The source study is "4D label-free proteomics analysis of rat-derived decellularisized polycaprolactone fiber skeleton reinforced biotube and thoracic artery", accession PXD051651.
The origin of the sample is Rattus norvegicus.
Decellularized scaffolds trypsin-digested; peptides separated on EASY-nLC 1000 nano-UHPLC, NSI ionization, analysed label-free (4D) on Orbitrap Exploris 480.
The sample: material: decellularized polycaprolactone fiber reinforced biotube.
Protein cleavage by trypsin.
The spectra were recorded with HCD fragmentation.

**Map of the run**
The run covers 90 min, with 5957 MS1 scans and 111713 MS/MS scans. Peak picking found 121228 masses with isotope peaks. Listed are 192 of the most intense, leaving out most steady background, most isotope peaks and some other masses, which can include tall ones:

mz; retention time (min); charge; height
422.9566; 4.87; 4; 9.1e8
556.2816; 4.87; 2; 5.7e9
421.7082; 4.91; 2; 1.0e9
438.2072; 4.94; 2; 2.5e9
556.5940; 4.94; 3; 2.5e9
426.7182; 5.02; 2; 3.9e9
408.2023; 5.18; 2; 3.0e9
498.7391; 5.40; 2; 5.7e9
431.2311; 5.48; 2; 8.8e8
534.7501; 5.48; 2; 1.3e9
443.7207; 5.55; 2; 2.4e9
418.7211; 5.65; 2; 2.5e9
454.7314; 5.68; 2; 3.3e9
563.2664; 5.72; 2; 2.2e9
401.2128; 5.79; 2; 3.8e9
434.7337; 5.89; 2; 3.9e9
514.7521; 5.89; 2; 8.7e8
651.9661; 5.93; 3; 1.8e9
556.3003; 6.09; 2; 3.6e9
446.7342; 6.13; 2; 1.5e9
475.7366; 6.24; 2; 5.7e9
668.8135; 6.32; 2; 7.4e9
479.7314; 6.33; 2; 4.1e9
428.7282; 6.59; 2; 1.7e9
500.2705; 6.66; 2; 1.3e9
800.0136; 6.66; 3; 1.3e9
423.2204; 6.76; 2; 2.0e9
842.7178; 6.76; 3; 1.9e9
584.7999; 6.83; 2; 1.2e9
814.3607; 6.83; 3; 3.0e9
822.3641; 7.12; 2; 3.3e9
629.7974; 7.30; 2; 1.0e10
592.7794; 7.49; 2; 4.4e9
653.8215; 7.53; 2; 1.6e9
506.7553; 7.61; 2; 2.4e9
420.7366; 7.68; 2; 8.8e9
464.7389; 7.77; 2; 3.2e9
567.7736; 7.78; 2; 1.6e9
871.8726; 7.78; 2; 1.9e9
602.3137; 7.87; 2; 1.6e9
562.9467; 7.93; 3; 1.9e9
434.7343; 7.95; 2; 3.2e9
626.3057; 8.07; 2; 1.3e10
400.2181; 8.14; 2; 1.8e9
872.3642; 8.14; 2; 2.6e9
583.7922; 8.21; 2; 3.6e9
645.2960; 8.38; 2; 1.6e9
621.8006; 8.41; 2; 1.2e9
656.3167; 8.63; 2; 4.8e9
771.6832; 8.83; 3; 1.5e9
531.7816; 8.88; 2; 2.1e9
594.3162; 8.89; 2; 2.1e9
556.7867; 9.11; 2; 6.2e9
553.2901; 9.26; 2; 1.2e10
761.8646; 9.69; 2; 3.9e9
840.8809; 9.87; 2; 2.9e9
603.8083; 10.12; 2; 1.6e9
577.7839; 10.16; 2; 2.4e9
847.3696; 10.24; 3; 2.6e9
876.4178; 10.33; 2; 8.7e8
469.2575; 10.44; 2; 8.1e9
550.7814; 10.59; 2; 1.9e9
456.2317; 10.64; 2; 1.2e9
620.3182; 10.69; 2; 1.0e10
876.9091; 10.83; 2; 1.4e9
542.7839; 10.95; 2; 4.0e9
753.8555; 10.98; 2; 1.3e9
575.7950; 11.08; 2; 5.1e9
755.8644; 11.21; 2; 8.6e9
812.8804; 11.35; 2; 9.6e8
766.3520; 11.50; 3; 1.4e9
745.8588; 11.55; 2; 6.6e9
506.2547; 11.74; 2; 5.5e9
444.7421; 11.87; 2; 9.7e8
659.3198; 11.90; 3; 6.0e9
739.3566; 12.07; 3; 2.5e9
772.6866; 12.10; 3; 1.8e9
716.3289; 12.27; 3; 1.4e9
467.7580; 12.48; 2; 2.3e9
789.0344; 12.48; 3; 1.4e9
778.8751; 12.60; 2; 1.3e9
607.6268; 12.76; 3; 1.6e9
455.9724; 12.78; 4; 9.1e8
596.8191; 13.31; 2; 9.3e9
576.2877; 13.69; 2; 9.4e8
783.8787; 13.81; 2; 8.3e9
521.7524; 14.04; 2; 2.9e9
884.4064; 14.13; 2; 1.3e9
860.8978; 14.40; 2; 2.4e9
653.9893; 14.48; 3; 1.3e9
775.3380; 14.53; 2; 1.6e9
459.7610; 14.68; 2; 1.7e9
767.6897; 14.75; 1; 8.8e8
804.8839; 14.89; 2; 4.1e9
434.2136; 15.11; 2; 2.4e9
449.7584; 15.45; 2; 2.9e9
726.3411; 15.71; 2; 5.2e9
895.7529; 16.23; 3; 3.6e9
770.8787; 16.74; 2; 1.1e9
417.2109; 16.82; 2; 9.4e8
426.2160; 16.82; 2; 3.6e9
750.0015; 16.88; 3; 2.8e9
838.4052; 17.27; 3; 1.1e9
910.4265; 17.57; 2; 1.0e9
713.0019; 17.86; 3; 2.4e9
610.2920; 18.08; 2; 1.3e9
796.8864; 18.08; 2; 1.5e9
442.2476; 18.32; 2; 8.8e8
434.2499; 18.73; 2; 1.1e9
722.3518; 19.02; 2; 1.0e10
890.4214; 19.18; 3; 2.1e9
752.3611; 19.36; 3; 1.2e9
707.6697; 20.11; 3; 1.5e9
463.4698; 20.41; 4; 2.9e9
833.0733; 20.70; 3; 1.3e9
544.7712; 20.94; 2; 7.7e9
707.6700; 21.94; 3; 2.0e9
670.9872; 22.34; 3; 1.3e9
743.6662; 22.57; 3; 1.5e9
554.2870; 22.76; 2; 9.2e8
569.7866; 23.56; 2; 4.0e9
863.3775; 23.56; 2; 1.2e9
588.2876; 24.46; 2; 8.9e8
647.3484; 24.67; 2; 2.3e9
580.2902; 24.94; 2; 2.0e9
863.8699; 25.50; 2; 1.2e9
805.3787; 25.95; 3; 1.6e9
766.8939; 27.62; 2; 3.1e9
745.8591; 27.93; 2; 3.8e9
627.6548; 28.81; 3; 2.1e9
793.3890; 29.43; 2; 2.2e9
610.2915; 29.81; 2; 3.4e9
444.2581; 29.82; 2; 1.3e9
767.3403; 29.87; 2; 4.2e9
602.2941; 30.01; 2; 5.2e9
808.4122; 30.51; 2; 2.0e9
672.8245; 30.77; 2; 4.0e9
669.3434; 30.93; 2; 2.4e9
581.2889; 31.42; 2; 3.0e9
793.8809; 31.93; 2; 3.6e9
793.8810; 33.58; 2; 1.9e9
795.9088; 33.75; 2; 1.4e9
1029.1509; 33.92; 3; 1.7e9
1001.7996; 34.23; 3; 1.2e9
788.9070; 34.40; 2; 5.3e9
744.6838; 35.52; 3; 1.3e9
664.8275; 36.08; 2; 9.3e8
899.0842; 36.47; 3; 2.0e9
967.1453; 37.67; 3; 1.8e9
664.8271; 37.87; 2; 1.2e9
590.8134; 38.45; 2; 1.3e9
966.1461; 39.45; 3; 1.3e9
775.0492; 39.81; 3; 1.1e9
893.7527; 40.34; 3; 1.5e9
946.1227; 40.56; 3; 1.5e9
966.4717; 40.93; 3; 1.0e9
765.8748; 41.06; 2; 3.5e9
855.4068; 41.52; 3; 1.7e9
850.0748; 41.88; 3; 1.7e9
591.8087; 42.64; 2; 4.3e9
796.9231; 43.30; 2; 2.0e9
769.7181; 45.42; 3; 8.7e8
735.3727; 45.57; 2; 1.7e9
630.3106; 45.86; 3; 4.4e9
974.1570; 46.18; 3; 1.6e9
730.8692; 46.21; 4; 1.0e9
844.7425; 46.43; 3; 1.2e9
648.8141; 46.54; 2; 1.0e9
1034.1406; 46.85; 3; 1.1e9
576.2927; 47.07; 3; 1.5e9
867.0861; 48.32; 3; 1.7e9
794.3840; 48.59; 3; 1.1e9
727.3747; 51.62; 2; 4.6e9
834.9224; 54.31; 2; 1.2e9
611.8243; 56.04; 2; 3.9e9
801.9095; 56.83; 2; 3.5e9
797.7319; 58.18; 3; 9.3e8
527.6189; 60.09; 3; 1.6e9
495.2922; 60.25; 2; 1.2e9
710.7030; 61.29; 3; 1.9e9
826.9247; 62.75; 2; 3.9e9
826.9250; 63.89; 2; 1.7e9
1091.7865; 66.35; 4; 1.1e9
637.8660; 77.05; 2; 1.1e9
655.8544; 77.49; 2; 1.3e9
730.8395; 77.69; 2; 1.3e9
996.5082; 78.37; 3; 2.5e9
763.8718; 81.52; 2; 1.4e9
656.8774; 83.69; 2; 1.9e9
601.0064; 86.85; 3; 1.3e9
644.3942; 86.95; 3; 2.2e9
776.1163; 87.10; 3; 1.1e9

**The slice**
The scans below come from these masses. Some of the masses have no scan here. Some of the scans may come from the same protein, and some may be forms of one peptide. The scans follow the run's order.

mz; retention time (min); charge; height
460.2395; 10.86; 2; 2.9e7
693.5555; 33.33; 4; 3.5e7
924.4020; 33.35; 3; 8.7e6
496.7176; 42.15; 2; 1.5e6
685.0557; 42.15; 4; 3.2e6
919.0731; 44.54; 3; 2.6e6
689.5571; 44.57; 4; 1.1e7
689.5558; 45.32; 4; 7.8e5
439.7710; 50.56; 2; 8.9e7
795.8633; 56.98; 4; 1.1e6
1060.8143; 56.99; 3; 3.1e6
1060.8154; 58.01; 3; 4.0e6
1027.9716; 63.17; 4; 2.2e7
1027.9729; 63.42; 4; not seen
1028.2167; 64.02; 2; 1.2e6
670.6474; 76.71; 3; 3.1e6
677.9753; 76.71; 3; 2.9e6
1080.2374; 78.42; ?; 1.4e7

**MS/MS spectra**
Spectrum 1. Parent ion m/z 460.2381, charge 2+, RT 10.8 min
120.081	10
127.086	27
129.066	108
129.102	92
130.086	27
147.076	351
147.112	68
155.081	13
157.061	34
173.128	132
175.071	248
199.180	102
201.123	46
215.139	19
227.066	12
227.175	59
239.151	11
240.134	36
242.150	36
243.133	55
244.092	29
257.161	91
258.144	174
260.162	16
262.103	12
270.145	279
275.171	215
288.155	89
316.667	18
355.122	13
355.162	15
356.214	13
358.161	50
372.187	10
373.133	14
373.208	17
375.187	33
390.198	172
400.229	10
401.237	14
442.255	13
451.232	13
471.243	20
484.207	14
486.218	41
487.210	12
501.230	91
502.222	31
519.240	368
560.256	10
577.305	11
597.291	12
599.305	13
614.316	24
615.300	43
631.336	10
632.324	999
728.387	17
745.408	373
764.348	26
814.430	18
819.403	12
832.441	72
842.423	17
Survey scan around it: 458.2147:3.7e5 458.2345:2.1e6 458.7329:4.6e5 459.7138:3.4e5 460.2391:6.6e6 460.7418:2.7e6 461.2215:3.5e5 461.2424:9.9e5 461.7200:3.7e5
Possible sequences:
1. SSILEDQK [99%]
Protein: Fibrinogen beta chain (Fgb, P14480)
Ion assignments: 129.102 -> y1-H2O, 130.086 -> y1-NH3, 147.076 -> a2, 147.112 -> y1, 157.061 -> b2-H2O, 173.128 -> internal SI-CO, 175.071 -> b2, 199.180 -> internal IL-CO, 201.123 -> internal SI, 215.139 -> internal LE-CO, 227.175 -> internal IL, 243.133 -> internal LE, 244.092 -> internal DQ, 257.161 -> y2-H2O, 258.144 -> y2-NH3, 260.162 -> a3, 270.145 -> b3-H2O, 275.171 -> y2, 288.155 -> b3, 316.667 -> y5++, 355.122 -> internal EDQ-H2O, 358.161 -> internal LED, 372.187 -> y3-H2O, 373.133 -> internal EDQ, 373.208 -> y6++, 390.198 -> y3, 401.237 -> b4, 451.232 -> p-H2O++, 471.243 -> internal ILED, 486.218 -> internal LEDQ, 501.230 -> y4-H2O, 519.240 -> y4, 614.316 -> y5-H2O, 615.300 -> y5-NH3, 632.324 -> y5, 728.387 -> y6-NH3, 745.408 -> y6, 814.430 -> y7-H2O, 832.441 -> y7

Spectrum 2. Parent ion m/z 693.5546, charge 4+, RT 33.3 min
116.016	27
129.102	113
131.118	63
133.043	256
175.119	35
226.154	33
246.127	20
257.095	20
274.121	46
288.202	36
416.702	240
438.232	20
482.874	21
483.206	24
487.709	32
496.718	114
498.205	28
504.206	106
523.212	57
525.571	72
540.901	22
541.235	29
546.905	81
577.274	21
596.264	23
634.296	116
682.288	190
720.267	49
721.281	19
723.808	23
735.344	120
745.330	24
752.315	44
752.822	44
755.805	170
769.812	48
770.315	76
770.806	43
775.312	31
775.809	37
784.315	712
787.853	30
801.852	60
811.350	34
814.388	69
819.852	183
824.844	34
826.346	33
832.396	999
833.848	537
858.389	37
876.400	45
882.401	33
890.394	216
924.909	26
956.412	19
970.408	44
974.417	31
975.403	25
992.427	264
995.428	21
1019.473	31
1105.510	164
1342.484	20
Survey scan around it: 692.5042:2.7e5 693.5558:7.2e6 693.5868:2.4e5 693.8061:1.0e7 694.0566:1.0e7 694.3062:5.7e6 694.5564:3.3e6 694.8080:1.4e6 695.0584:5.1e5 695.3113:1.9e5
Possible sequences:
1. KPPDAGGC(+57.02)VHGDGDM(+15.99)GVLC(+57.02)PTGC(+57.02)ELR [99%]
Protein: Fibrinogen beta chain (Fgb, P14480)
Ion assignments: 133.043 -> imm. C(cam), 175.119 -> y1, 226.154 -> b2, 246.127 -> internal LC(+57.02)-CO, 274.121 -> internal LC(+57.02), 288.202 -> y2, 416.702 -> y7++, 438.232 -> b4, 487.709 -> y8-H2O++, 496.718 -> y8++, 504.206 -> b15+++, 523.212 -> b16+++, 577.274 -> y4, 596.264 -> b12++, 634.296 -> y5, 682.288 -> b14++, 735.344 -> y6, 755.805 -> b15++, 775.312 -> b16-H2O++, 775.809 -> b16-NH3++, 784.315 -> b16++, 814.388 -> y7-H2O, 824.844 -> b17-H2O++, 832.396 -> y7, 833.848 -> b17++, 890.394 -> b18++, 970.408 -> b19++, 974.417 -> y8-H2O, 975.403 -> y8-NH3, 992.427 -> y8, 1019.473 -> b10, 1105.510 -> y9

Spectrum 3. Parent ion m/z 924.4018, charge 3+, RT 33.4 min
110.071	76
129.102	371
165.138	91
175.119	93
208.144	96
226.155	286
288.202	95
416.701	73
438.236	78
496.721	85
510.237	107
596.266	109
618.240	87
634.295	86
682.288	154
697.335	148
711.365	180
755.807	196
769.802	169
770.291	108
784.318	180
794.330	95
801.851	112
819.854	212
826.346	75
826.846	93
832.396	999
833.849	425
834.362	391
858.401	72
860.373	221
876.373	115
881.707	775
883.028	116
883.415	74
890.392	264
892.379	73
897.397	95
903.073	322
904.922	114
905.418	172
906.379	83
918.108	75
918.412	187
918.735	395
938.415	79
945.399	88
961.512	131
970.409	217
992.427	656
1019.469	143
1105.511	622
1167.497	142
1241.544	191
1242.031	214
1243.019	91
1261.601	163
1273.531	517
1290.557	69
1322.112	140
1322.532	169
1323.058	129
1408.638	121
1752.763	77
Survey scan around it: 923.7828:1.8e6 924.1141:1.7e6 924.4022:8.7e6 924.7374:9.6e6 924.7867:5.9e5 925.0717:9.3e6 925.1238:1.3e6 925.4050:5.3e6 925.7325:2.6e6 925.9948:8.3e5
The same neutral mass as scan 2, in a different charge state and at about the same time. Recurring here: that scan's y1, y2, y5, y7, y7++, y8, y8++ and y9.
Possible sequences:
1. KPPDAGGC(+57.02)VHGDGDM(+15.99)GVLC(+57.02)PTGC(+57.02)ELR [99%]
Protein: Fibrinogen beta chain (Fgb, P14480)
Ion assignments: 110.071 -> imm. H, 175.119 -> y1, 208.144 -> b2-H2O, 226.155 -> b2, 288.202 -> y2, 416.701 -> y7++, 438.236 -> b4, 496.721 -> y8++, 510.237 -> b10++, 596.266 -> b12++, 634.295 -> y5, 682.288 -> b14++, 755.807 -> b15++, 784.318 -> b16++, 832.396 -> y7, 833.849 -> b17++, 881.707 -> y25+++, 890.392 -> b18++, 903.073 -> p-CH4SO+++, 918.735 -> p-NH3+++, 945.399 -> y17++, 970.409 -> b19++, 992.427 -> y8, 1019.469 -> b10, 1105.511 -> y9, 1167.497 -> y22++, 1261.601 -> y11, 1273.531 -> y24++, 1408.638 -> y12

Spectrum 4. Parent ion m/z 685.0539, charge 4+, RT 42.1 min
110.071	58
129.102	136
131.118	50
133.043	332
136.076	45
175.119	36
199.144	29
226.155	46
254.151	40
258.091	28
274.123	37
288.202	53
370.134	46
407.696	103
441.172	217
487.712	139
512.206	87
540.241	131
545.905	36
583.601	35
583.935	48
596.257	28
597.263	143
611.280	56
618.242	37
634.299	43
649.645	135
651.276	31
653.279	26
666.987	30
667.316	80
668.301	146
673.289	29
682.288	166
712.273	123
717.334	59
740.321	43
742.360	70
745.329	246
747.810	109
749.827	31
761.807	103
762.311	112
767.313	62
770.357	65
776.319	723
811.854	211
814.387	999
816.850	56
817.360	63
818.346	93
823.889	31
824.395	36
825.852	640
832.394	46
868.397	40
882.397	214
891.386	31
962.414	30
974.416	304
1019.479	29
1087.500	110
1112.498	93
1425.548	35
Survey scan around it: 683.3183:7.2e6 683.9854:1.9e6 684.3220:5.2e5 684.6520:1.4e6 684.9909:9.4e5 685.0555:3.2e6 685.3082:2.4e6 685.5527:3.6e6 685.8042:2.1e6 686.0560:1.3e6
Relative to scan 3, this peptide measures about 34.00 Da lighter. The peaks in common include scan 3's b2, b10, b12++, b14++, y1, y2 and y5.
Possible sequences:
1. KPPDAGGC(+57.02)VHGDGDMGVLC(+57.02)PT(-18.01)GC(+57.02)ELR [90%]
Protein: Fibrinogen beta chain (Fgb, P14480)
Ion assignments: 110.071 -> imm. H, 133.043 -> imm. C(cam), 175.119 -> y1, 226.155 -> b2, 258.091 -> internal C(+57.02)P, 274.123 -> internal LC(+57.02), 288.202 -> y2, 407.696 -> y7++, 487.712 -> y8++, 596.257 -> b12++, 634.299 -> y5, 673.289 -> b14-H2O++, 682.288 -> b14++, 717.334 -> y6, 745.329 -> y13++, 747.810 -> b15++, 776.319 -> b16++, 814.387 -> y7, 816.850 -> b17-H2O++, 825.852 -> b17++, 962.414 -> b19++, 974.416 -> y8, 1019.479 -> b10, 1087.500 -> y9

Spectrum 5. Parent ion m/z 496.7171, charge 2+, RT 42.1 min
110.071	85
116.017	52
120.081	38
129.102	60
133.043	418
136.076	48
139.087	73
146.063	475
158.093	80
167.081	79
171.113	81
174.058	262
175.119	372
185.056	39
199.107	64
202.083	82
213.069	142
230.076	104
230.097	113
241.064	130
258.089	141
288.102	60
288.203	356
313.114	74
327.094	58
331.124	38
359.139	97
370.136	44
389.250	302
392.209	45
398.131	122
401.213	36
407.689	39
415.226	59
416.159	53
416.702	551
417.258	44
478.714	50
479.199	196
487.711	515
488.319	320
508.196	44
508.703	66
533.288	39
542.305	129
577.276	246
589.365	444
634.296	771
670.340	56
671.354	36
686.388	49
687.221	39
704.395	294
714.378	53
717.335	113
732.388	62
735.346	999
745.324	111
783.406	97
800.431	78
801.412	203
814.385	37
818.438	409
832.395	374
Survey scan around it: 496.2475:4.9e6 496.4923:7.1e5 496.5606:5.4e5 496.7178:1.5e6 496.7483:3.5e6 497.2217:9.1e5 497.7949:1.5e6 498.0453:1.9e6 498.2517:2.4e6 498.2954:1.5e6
Compared with scan 4, the neutral mass is about 1744.77 Da lighter. The two peak together, so the shorter may have broken off the longer in the ion source. Recurring here: that scan's y1, y2 and y5.
Possible sequences:
1. C(+57.02)PTGC(+57.02)ELR [99%]
Protein: Fibrinogen beta chain (Fgb, P14480)
Ion assignments: 133.043 -> a1, 158.093 -> y1-NH3, 171.113 -> internal PT-CO, 175.119 -> y1, 199.107 -> internal PT, 230.097 -> a2, 258.089 -> b2, 288.203 -> y2, 359.139 -> b3, 416.159 -> b4, 416.702 -> y7++, 487.711 -> p-H2O++, 577.276 -> y4, 634.296 -> y5, 687.221 -> b6-H2O, 717.335 -> y6-H2O, 735.346 -> y6, 814.385 -> y7-H2O, 832.395 -> y7

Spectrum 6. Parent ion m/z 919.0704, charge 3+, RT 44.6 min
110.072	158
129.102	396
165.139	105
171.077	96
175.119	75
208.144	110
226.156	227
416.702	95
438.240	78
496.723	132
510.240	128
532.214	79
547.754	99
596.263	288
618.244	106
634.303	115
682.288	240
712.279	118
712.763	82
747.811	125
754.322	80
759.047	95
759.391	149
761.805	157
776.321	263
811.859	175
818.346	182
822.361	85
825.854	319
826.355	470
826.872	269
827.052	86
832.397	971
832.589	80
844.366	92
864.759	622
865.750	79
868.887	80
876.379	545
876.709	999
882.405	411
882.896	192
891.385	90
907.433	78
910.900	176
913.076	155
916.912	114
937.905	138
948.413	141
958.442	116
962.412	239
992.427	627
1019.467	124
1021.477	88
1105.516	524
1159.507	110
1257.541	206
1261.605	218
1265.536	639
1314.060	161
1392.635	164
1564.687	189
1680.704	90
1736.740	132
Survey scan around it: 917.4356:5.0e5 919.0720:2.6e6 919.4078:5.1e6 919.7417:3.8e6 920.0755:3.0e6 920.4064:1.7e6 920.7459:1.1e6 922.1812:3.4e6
Against scan 3, the neutral mass is about 15.99 Da lighter. The peaks in common include that scan's y1, y5, y7, y7++, y8, y8++, y9 and y11. Moved by the same mass, divided by the ion's charge: that scan's b15++ to 747.811, b16++ to 776.321, b17++ to 825.854, b19++ to 962.412, y12 to 1392.635.
Possible sequences:
1. KPPDAGGC(+57.02)VHGDGDMGVLC(+57.02)PTGC(+57.02)ELR [99%]
Protein: Fibrinogen beta chain (Fgb, P14480)
Ion assignments: 110.072 -> imm. H, 175.119 -> y1, 208.144 -> b2-H2O, 226.156 -> b2, 416.702 -> y7++, 438.240 -> b4, 496.723 -> y8++, 510.240 -> b10++, 596.263 -> b12++, 634.303 -> y5, 682.288 -> b14++, 747.811 -> b15++, 776.321 -> b16++, 825.854 -> b17++, 826.355 -> b17++ 13C, 832.397 -> y7, 868.887 -> y16++, 876.379 -> y25+++, 876.709 -> y25+++ 13C, 882.405 -> b9, 913.076 -> p-H2O+++, 962.412 -> b19++, 992.427 -> y8, 1019.467 -> b10, 1105.516 -> y9, 1159.507 -> y22++, 1261.605 -> y11, 1265.536 -> y24++, 1314.060 -> y25++, 1392.635 -> y12, 1564.687 -> y14, 1736.740 -> y16

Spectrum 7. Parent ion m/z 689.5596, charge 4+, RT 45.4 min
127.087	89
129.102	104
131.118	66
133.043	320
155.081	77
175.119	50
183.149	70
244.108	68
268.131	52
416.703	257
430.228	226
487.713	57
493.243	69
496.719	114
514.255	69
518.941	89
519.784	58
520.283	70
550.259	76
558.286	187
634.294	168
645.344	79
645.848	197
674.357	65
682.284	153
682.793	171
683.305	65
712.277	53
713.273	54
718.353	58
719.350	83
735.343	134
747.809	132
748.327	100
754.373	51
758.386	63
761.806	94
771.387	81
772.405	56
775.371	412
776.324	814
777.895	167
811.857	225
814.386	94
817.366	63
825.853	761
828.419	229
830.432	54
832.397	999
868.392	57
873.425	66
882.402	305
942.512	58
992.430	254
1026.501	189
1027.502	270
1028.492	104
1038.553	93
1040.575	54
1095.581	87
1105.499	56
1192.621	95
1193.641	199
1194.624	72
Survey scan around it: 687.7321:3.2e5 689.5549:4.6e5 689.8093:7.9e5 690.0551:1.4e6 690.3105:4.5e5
The same neutral mass as scan 6, at another charge. Shared peaks include scan 6's b17++, y1, y5, y7, y7++, y8, y8++ and y9.
Possible sequences:
1. KPPDAGGC(+57.02)VHGDGDMGVLC(+57.02)PTGC(+57.02)ELR [90%]
Protein: Fibrinogen beta chain (Fgb, P14480)
Ion assignments: 133.043 -> imm. C(cam), 175.119 -> y1, 416.703 -> y7++, 487.713 -> y8-H2O++, 496.719 -> y8++, 634.294 -> y5, 682.284 -> b14++, 735.343 -> y6, 747.809 -> b15++, 776.324 -> b16++, 814.386 -> y7-H2O, 825.853 -> b17++, 832.397 -> y7, 882.402 -> b9, 992.430 -> y8, 1105.499 -> y9

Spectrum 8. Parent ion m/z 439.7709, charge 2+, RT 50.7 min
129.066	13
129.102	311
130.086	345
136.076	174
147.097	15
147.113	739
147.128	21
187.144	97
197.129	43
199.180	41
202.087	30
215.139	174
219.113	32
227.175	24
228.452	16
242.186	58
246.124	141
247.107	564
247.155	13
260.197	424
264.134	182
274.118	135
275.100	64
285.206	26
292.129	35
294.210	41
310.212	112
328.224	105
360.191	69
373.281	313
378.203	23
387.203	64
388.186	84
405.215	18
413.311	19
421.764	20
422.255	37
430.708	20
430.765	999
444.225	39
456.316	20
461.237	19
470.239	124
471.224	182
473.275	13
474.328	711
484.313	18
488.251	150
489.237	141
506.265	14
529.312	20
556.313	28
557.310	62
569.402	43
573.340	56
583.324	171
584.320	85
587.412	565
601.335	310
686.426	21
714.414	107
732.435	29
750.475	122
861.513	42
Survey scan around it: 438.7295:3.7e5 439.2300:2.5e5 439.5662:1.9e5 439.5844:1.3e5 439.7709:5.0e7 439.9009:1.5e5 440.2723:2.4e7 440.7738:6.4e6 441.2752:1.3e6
Possible sequences:
1. QYLTLLK [99%]
Protein: Fibrinogen beta chain (Fgb, P14480)
Ion assignments: 129.102 -> y1-H2O, 130.086 -> y1-NH3, 136.076 -> imm. Y, 147.113 -> y1, 187.144 -> internal LT-CO, 197.129 -> internal LT-H2O, 199.180 -> internal LL-CO, 215.139 -> internal LT, 227.175 -> internal LL, 242.186 -> y2-H2O, 260.197 -> y2, 264.134 -> a2, 274.118 -> b2-H2O, 275.100 -> b2-NH3, 285.206 -> y5-H2O++, 292.129 -> b2, 294.210 -> y5++, 310.212 -> internal LTL-H2O, 328.224 -> internal LTL, 360.191 -> internal YLT-H2O, 373.281 -> y3, 378.203 -> internal YLT, 387.203 -> b3-H2O, 388.186 -> b3-NH3, 405.215 -> b3, 430.765 -> p-H2O++, 456.316 -> y4-H2O, 474.328 -> y4, 488.251 -> b4-H2O, 489.237 -> b4-NH3, 506.265 -> b4, 569.402 -> y5-H2O, 587.412 -> y5, 601.335 -> b5-H2O, 714.414 -> b6-H2O, 732.435 -> b6, 750.475 -> y6

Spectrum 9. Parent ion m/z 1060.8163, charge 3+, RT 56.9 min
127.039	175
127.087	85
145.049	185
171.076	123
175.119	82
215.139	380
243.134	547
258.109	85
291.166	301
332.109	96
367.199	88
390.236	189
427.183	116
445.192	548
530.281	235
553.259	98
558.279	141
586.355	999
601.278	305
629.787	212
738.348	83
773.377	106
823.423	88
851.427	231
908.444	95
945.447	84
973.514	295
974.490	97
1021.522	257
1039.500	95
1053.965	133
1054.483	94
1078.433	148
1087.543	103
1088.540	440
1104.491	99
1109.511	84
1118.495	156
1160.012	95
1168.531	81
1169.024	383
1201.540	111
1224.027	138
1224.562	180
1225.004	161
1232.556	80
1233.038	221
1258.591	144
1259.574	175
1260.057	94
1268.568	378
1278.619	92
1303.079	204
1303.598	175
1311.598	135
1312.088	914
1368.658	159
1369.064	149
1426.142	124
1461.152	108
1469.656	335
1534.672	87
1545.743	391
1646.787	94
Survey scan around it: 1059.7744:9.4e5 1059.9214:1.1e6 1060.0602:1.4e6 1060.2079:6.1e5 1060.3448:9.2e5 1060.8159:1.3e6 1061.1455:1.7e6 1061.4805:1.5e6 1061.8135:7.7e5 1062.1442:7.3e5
Possible sequences:
1. LESDISAQTEYC(+57.02)HTPC(+57.02)TVN(+0.98)C(+57.02)NIPVVSGK [90%]
2. LESDISAQTEYC(+57.02)HTPC(+57.02)TVNC(+57.02)N(+0.98)IPVVSGK [10%]
Protein: Fibrinogen beta chain (Fgb, P14480)
Ion assignments under the best match: 215.139 -> a2, 243.134 -> b2, 291.166 -> y3, 332.109 -> internal ESD, 390.236 -> y4, 427.183 -> b4-H2O, 445.192 -> b4, 530.281 -> a5, 558.279 -> b5, 586.355 -> y6, 773.377 -> y14++, 945.447 -> b9, 973.514 -> y9, 1053.965 -> y18++, 1088.540 -> y10, 1118.495 -> y19++, 1160.012 -> y20-H2O++, 1169.024 -> y20++, 1224.027 -> y21-H2O++, 1233.038 -> y21++, 1259.574 -> y22-H2O++, 1260.057 -> y22-NH3++, 1268.568 -> y22++, 1303.079 -> y23-H2O++, 1312.088 -> y23++, 1426.142 -> y25++, 1461.152 -> y26-NH3++, 1469.656 -> y26++, 1545.743 -> y14, 1646.787 -> y15

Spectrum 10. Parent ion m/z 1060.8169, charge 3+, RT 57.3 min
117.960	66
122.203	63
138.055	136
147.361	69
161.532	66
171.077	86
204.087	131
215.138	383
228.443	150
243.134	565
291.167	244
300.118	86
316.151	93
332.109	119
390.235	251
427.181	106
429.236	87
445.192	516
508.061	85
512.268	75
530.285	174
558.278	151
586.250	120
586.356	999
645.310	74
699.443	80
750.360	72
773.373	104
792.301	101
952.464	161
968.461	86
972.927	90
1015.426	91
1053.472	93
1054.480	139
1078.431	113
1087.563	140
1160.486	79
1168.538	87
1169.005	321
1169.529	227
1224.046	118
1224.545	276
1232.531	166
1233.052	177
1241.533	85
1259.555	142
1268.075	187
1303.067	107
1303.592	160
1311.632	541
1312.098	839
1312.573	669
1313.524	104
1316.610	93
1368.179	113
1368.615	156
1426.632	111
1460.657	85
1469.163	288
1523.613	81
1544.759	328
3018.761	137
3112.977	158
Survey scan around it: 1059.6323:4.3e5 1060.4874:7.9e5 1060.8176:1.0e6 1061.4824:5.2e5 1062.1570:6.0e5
Possible sequences:
1. LESDISAQTEYC(+57.02)HTPC(+57.02)TVNC(+57.02)NIPVVSGK with an M+1 precursor [55%]
2. LESDISAQ(+0.98)TEYC(+57.02)HTPC(+57.02)TVNC(+57.02)NIPVVSGK [30%]
Protein: Fibrinogen beta chain (Fgb, P14480)
Ion assignments under the best match: 215.138 -> a2, 243.134 -> b2, 291.167 -> y3, 316.151 -> internal SDI, 332.109 -> internal ESD, 390.235 -> y4, 427.181 -> b4-H2O, 445.192 -> b4, 530.285 -> a5, 558.278 -> b5, 586.356 -> y6, 645.310 -> b6, 699.443 -> y7, 1054.480 -> p-H2O+++, 1087.563 -> y10, 1168.538 -> y20++, 1224.046 -> y21-NH3++, 1224.545 -> y21-NH3++ 13C, 1259.555 -> y22-NH3++, 1268.075 -> y22++, 1303.067 -> y23-NH3++, 1460.657 -> y26-NH3++, 1469.163 -> y26++, 1544.759 -> y14

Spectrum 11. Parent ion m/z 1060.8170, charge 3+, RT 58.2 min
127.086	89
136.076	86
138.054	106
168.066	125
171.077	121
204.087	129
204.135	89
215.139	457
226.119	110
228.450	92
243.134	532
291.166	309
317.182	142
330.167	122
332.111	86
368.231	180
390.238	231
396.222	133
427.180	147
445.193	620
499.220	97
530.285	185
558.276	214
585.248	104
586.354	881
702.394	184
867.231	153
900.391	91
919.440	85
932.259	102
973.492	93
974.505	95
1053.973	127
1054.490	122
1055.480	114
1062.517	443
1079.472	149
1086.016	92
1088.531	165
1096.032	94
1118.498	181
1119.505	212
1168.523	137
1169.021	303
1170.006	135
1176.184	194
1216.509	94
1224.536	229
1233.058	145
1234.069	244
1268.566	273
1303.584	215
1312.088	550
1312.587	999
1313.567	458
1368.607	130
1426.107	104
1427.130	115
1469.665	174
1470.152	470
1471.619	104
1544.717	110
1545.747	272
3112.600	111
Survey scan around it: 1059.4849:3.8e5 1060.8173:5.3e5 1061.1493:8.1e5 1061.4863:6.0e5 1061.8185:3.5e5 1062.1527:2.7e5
The same precursor as scan 9. A modification may sit on another residue here, which would move the fragments between the two sites. Recurring here: that scan's y14, y18++, y19++, y20++, y21++, y22++, y23++ and y26++.
Possible sequences:
1. LESDISAQTEYC(+57.02)HTPC(+57.02)TVNC(+57.02)N(+0.98)IPVVSGK [90%]
2. LESDISAQTEYC(+57.02)HTPC(+57.02)TVN(+0.98)C(+57.02)NIPVVSGK [5%]
Protein: Fibrinogen beta chain (Fgb, P14480)
Ion assignments under the best match: 136.076 -> imm. Y, 204.135 -> y2, 215.139 -> a2, 243.134 -> b2, 291.166 -> y3, 330.167 -> b3, 332.111 -> internal ESD, 390.238 -> y4, 427.180 -> b4-H2O, 445.193 -> b4, 530.285 -> a5, 558.276 -> b5, 586.354 -> y6, 974.505 -> y9, 1053.973 -> y18++, 1088.531 -> y10, 1118.498 -> y19++, 1169.021 -> y20++, 1224.536 -> y21-NH3++, 1233.058 -> y21++, 1268.566 -> y22++, 1303.584 -> y23-NH3++, 1312.088 -> y23++, 1312.587 -> y23++ 13C, 1368.607 -> y24++, 1469.665 -> y26++, 1545.747 -> y14

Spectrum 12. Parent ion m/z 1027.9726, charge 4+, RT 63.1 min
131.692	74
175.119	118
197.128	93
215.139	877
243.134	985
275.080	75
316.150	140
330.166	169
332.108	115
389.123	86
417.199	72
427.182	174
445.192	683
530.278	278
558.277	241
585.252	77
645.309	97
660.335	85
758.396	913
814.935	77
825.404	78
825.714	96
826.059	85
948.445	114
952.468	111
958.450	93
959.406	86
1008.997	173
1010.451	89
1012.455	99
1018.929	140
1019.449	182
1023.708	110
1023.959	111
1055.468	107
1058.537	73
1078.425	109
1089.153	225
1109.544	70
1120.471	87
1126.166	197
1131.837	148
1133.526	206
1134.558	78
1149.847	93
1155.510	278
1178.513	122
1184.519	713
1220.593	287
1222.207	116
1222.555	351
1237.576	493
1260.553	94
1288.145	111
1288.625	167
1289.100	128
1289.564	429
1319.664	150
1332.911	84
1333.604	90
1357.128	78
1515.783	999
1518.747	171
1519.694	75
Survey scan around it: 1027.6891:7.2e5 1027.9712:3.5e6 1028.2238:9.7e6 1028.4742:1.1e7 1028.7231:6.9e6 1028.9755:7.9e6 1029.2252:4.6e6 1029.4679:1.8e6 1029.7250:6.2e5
Against scan 11, the neutral mass is about 928.43 Da heavier. Recurring here: scan 11's b2, b3, b4 and b5.
Possible sequences:
1. LESDISAQTEYC(+57.02)HTPC(+57.02)TVNC(+57.02)NIPVVSGKEC(+57.02)EEIIR [99%]
Protein: Fibrinogen beta chain (Fgb, P14480)
Ion assignments: 175.119 -> y1, 197.128 -> internal PV, 215.139 -> a2, 243.134 -> b2, 275.080 -> internal NC(+57.02), 316.150 -> internal SDI, 330.166 -> b3, 332.108 -> internal ESD, 389.123 -> internal NC(+57.02)N, 417.199 -> a4, 427.182 -> b4-H2O, 445.192 -> b4, 530.278 -> a5, 558.277 -> b5, 645.309 -> b6, 660.335 -> y11++, 758.396 -> y13++, 814.935 -> y14++, 825.404 -> y21+++, 948.445 -> y7, 1008.997 -> y17++, 1012.455 -> y25+++, 1023.708 -> p-NH3++++, 1023.959 -> p-NH3++++ 13C, 1055.468 -> y26+++, 1058.537 -> y18++, 1089.153 -> y27+++, 1131.837 -> y28+++, 1220.593 -> y10, 1319.664 -> y11, 1515.783 -> y13

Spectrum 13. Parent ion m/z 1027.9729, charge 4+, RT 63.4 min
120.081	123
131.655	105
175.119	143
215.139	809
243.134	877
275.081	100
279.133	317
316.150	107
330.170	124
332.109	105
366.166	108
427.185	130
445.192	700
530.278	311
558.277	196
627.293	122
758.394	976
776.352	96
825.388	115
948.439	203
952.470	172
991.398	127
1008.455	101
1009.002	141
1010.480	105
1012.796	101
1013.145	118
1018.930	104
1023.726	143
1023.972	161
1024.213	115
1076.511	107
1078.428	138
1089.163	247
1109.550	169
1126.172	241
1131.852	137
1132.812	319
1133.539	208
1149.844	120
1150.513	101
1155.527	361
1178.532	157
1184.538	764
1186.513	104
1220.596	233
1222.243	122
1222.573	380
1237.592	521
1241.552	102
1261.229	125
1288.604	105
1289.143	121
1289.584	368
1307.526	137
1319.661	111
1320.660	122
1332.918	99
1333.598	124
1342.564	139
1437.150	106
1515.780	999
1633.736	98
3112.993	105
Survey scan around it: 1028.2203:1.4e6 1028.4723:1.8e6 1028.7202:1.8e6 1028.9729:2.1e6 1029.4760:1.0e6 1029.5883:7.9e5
The same precursor as scan 12 and at about the same time. The peaks in common include scan 12's y7, y10, y11, y13, y13++, y17++, y27+++ and y28+++.
Possible sequences:
1. LESDISAQTEYC(+57.02)HTPC(+57.02)TVNC(+57.02)NIPVVSGKEC(+57.02)EEIIR [90%]
Protein: Fibrinogen beta chain (Fgb, P14480)
Ion assignments: 175.119 -> y1, 215.139 -> a2, 243.134 -> b2, 275.081 -> internal NC(+57.02), 316.150 -> internal SDI, 330.170 -> b3, 332.109 -> internal ESD, 427.185 -> b4-H2O, 445.192 -> b4, 530.278 -> a5, 558.277 -> b5, 627.293 -> b6-H2O, 758.394 -> y13++, 948.439 -> y7, 1009.002 -> y17++, 1023.726 -> p-NH3++++, 1023.972 -> p-NH3++++ 13C, 1089.163 -> y27+++, 1131.852 -> y28+++, 1155.527 -> y29+++, 1184.538 -> y30+++, 1220.596 -> y10, 1222.243 -> y31+++, 1222.573 -> y31+++ 13C, 1237.592 -> y21++, 1289.584 -> y33+++, 1319.661 -> y11, 1320.660 -> y11 13C, 1515.780 -> y13

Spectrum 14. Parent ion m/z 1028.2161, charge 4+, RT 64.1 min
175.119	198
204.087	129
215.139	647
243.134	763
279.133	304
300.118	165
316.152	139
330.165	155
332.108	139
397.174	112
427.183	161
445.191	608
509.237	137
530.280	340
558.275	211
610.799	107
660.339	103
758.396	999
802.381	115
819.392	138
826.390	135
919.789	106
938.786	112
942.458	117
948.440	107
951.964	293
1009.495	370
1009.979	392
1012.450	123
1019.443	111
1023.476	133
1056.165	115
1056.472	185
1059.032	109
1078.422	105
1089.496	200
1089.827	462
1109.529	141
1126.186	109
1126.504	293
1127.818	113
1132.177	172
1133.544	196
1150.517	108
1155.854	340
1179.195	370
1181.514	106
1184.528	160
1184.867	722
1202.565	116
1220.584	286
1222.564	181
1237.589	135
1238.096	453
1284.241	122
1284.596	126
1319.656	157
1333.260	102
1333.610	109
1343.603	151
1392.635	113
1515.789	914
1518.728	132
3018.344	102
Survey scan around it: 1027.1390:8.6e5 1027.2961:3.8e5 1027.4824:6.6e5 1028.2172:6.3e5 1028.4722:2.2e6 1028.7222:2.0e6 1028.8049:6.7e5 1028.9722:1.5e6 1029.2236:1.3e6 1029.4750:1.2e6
Relative to scan 13, this peptide measures about 0.97 Da heavier. The peaks in common include that scan's b4, b5, y1, y7, y10, y11, y13 and y13++. Moved by the same mass, divided by the ion's charge: scan 13's y17++ to 1009.495, y21++ to 1238.096, y27+++ to 1089.496, y28+++ to 1132.177, y29+++ to 1155.854.
Possible sequences:
1. LESDISAQTEYC(+57.02)HTPC(+57.02)TVN(+0.98)C(+57.02)NIPVVSGKEC(+57.02)EEIIR [90%]
2. LESDISAQTEYC(+57.02)HTPC(+57.02)TVNC(+57.02)N(+0.98)IPVVSGKEC(+57.02)EEIIR [10%]
Protein: Fibrinogen beta chain (Fgb, P14480)
Ion assignments under the best match: 175.119 -> y1, 215.139 -> a2, 243.134 -> b2, 316.152 -> internal SDI, 330.165 -> b3, 332.108 -> internal ESD, 427.183 -> b4-H2O, 445.191 -> b4, 530.280 -> a5, 558.275 -> b5, 610.799 -> y10++, 660.339 -> y11++, 758.396 -> y13++, 802.381 -> y6-NH3, 819.392 -> y6, 826.390 -> b8-H2O, 948.440 -> y7, 951.964 -> y16++, 1009.495 -> y17++, 1056.472 -> b10-H2O, 1059.032 -> y18++, 1089.496 -> y27+++, 1089.827 -> y27+++ 13C, 1109.529 -> y19++, 1132.177 -> y28+++, 1133.544 -> y9, 1155.854 -> y29+++, 1184.867 -> y30+++, 1202.565 -> y10-H2O, 1220.584 -> y10, 1222.564 -> y31+++, 1238.096 -> y21++, 1319.656 -> y11, 1515.789 -> y13, 3018.344 -> y25-H2O

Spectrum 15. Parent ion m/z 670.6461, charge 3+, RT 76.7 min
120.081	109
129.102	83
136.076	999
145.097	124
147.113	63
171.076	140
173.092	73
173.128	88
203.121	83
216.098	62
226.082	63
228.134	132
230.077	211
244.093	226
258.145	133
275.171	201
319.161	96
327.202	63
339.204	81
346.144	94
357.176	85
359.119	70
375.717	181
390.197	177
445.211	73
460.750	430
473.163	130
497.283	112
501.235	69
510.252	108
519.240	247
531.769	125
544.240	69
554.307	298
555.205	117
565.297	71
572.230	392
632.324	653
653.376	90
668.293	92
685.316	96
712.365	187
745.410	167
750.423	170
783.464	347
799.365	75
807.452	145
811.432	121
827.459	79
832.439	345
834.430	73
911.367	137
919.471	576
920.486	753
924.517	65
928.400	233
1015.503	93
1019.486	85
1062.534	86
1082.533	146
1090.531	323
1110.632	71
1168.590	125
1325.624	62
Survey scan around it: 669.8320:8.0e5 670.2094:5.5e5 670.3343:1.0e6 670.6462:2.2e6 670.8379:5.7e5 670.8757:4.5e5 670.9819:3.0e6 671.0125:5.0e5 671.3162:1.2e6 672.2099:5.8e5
Relative to scan 1, the neutral mass is about 1090.45 Da heavier. The peaks in common include that scan's y1, y2, y3, y4, y5, y6 and y7.
Possible sequences:
1. DNENVINEYSSILEDQK [99%]
Protein: Fibrinogen beta chain (Fgb, P14480)
Ion assignments: 129.102 -> y1-H2O, 136.076 -> imm. Y, 147.113 -> y1, 216.098 -> internal NE-CO, 226.082 -> internal NE-H2O, 228.134 -> internal IN, 230.077 -> b2, 244.093 -> internal NE, 258.145 -> y2-NH3, 275.171 -> y2, 327.202 -> internal NVI, 357.176 -> internal INE, 359.119 -> b3, 390.197 -> y3, 473.163 -> b4, 501.235 -> y4-H2O, 519.240 -> y4, 544.240 -> a5, 555.205 -> b5-NH3, 572.230 -> b5, 632.324 -> y5, 668.293 -> b6-NH3, 685.316 -> b6, 745.410 -> y6, 799.365 -> b7, 832.439 -> y7, 911.367 -> b8-NH3, 919.471 -> y8, 928.400 -> b8, 1082.533 -> y9, 1325.624 -> y11

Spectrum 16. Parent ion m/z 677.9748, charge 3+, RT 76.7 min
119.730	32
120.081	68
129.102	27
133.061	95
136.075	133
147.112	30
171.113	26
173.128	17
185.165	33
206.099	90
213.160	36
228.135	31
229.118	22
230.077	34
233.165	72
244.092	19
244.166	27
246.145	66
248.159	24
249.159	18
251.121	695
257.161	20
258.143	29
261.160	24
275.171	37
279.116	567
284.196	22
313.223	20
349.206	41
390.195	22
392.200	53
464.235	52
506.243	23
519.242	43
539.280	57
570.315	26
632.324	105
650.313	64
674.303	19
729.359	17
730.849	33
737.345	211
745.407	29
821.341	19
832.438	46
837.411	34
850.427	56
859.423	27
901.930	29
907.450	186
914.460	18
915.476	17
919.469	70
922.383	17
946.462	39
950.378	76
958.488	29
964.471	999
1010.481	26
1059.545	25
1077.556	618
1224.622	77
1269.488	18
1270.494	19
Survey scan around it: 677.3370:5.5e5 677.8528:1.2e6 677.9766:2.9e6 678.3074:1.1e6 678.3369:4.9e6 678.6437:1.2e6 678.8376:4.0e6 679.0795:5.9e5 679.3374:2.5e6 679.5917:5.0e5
Relative to scan 15, this peptide measures about 21.99 Da heavier. Shared peaks include scan 15's y1, y2, y3, y4, y5, y6, y7 and y8. Moved by the same mass: scan 15's b8 to 950.378.
Possible sequences:
1. DNENVINEYSSILEDQK + a sodium ion in place of a proton (+21.982 Da) (site open) [90%]
Protein: Fibrinogen beta chain (Fgb, P14480)
Ion assignments: 129.102 -> y1-H2O, 136.075 -> imm. Y, 147.112 -> y1, 230.077 -> b2, 251.121 -> y4-H2O++, 257.161 -> y2-H2O, 258.143 -> y2-NH3, 275.171 -> y2, 390.195 -> y3, 519.242 -> y4, 632.324 -> y5, 674.303 -> y11++, 730.849 -> y12++, 745.407 -> y6, 832.438 -> y7, 837.411 -> y14++, 901.930 -> y15++, 919.469 -> y8, 922.383 -> a8, 950.378 -> b8, 1269.488 -> b11-H2O, 1270.494 -> b11-NH3

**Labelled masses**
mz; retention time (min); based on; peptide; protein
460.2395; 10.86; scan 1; SSILEDQK; Fgb
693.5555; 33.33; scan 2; KPPDAGGC(+57.02)VHGDGDM(+15.99)GVLC(+57.02)PTGC(+57.02)ELR; Fgb
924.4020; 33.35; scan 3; KPPDAGGC(+57.02)VHGDGDM(+15.99)GVLC(+57.02)PTGC(+57.02)ELR; Fgb
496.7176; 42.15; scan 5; C(+57.02)PTGC(+57.02)ELR; Fgb
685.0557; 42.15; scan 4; KPPDAGGC(+57.02)VHGDGDMGVLC(+57.02)PT(-18.01)GC(+57.02)ELR; Fgb
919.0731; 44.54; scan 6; KPPDAGGC(+57.02)VHGDGDMGVLC(+57.02)PTGC(+57.02)ELR; Fgb
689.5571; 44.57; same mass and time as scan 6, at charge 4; KPPDAGGC(+57.02)VHGDGDMGVLC(+57.02)PTGC(+57.02)ELR; Fgb
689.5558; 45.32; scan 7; KPPDAGGC(+57.02)VHGDGDMGVLC(+57.02)PTGC(+57.02)ELR; Fgb
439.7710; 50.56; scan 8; QYLTLLK; Fgb
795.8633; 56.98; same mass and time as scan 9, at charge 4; LESDISAQTEYC(+57.02)HTPC(+57.02)TVN(+0.98)C(+57.02)NIPVVSGK (site uncertain); Fgb
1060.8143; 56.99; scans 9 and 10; LESDISAQTEYC(+57.02)HTPC(+57.02)TVN(+0.98)C(+57.02)NIPVVSGK (site uncertain); Fgb
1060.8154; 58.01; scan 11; LESDISAQTEYC(+57.02)HTPC(+57.02)TVNC(+57.02)N(+0.98)IPVVSGK (site uncertain); Fgb
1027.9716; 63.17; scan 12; LESDISAQTEYC(+57.02)HTPC(+57.02)TVNC(+57.02)NIPVVSGKEC(+57.02)EEIIR; Fgb
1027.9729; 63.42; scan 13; LESDISAQTEYC(+57.02)HTPC(+57.02)TVNC(+57.02)NIPVVSGKEC(+57.02)EEIIR; Fgb
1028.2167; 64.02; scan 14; LESDISAQTEYC(+57.02)HTPC(+57.02)TVN(+0.98)C(+57.02)NIPVVSGKEC(+57.02)EEIIR (site uncertain); Fgb
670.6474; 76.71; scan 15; DNENVINEYSSILEDQK; Fgb
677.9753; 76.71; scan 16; DNENVINEYSSILEDQK + a sodium ion in place of a proton (+21.982 Da) (site open); Fgb
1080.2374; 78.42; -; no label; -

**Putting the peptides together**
- Scans 1, 2, 3, 4, 5, 6, 7, 8, 9, 10, 11, 12, 13, 14, 15 and 16: 7 peptides of Fibrinogen beta chain (Fgb, P14480). These scans cover residues 76-101, 134-140, 152-168 and 200-234 of its 479 residues.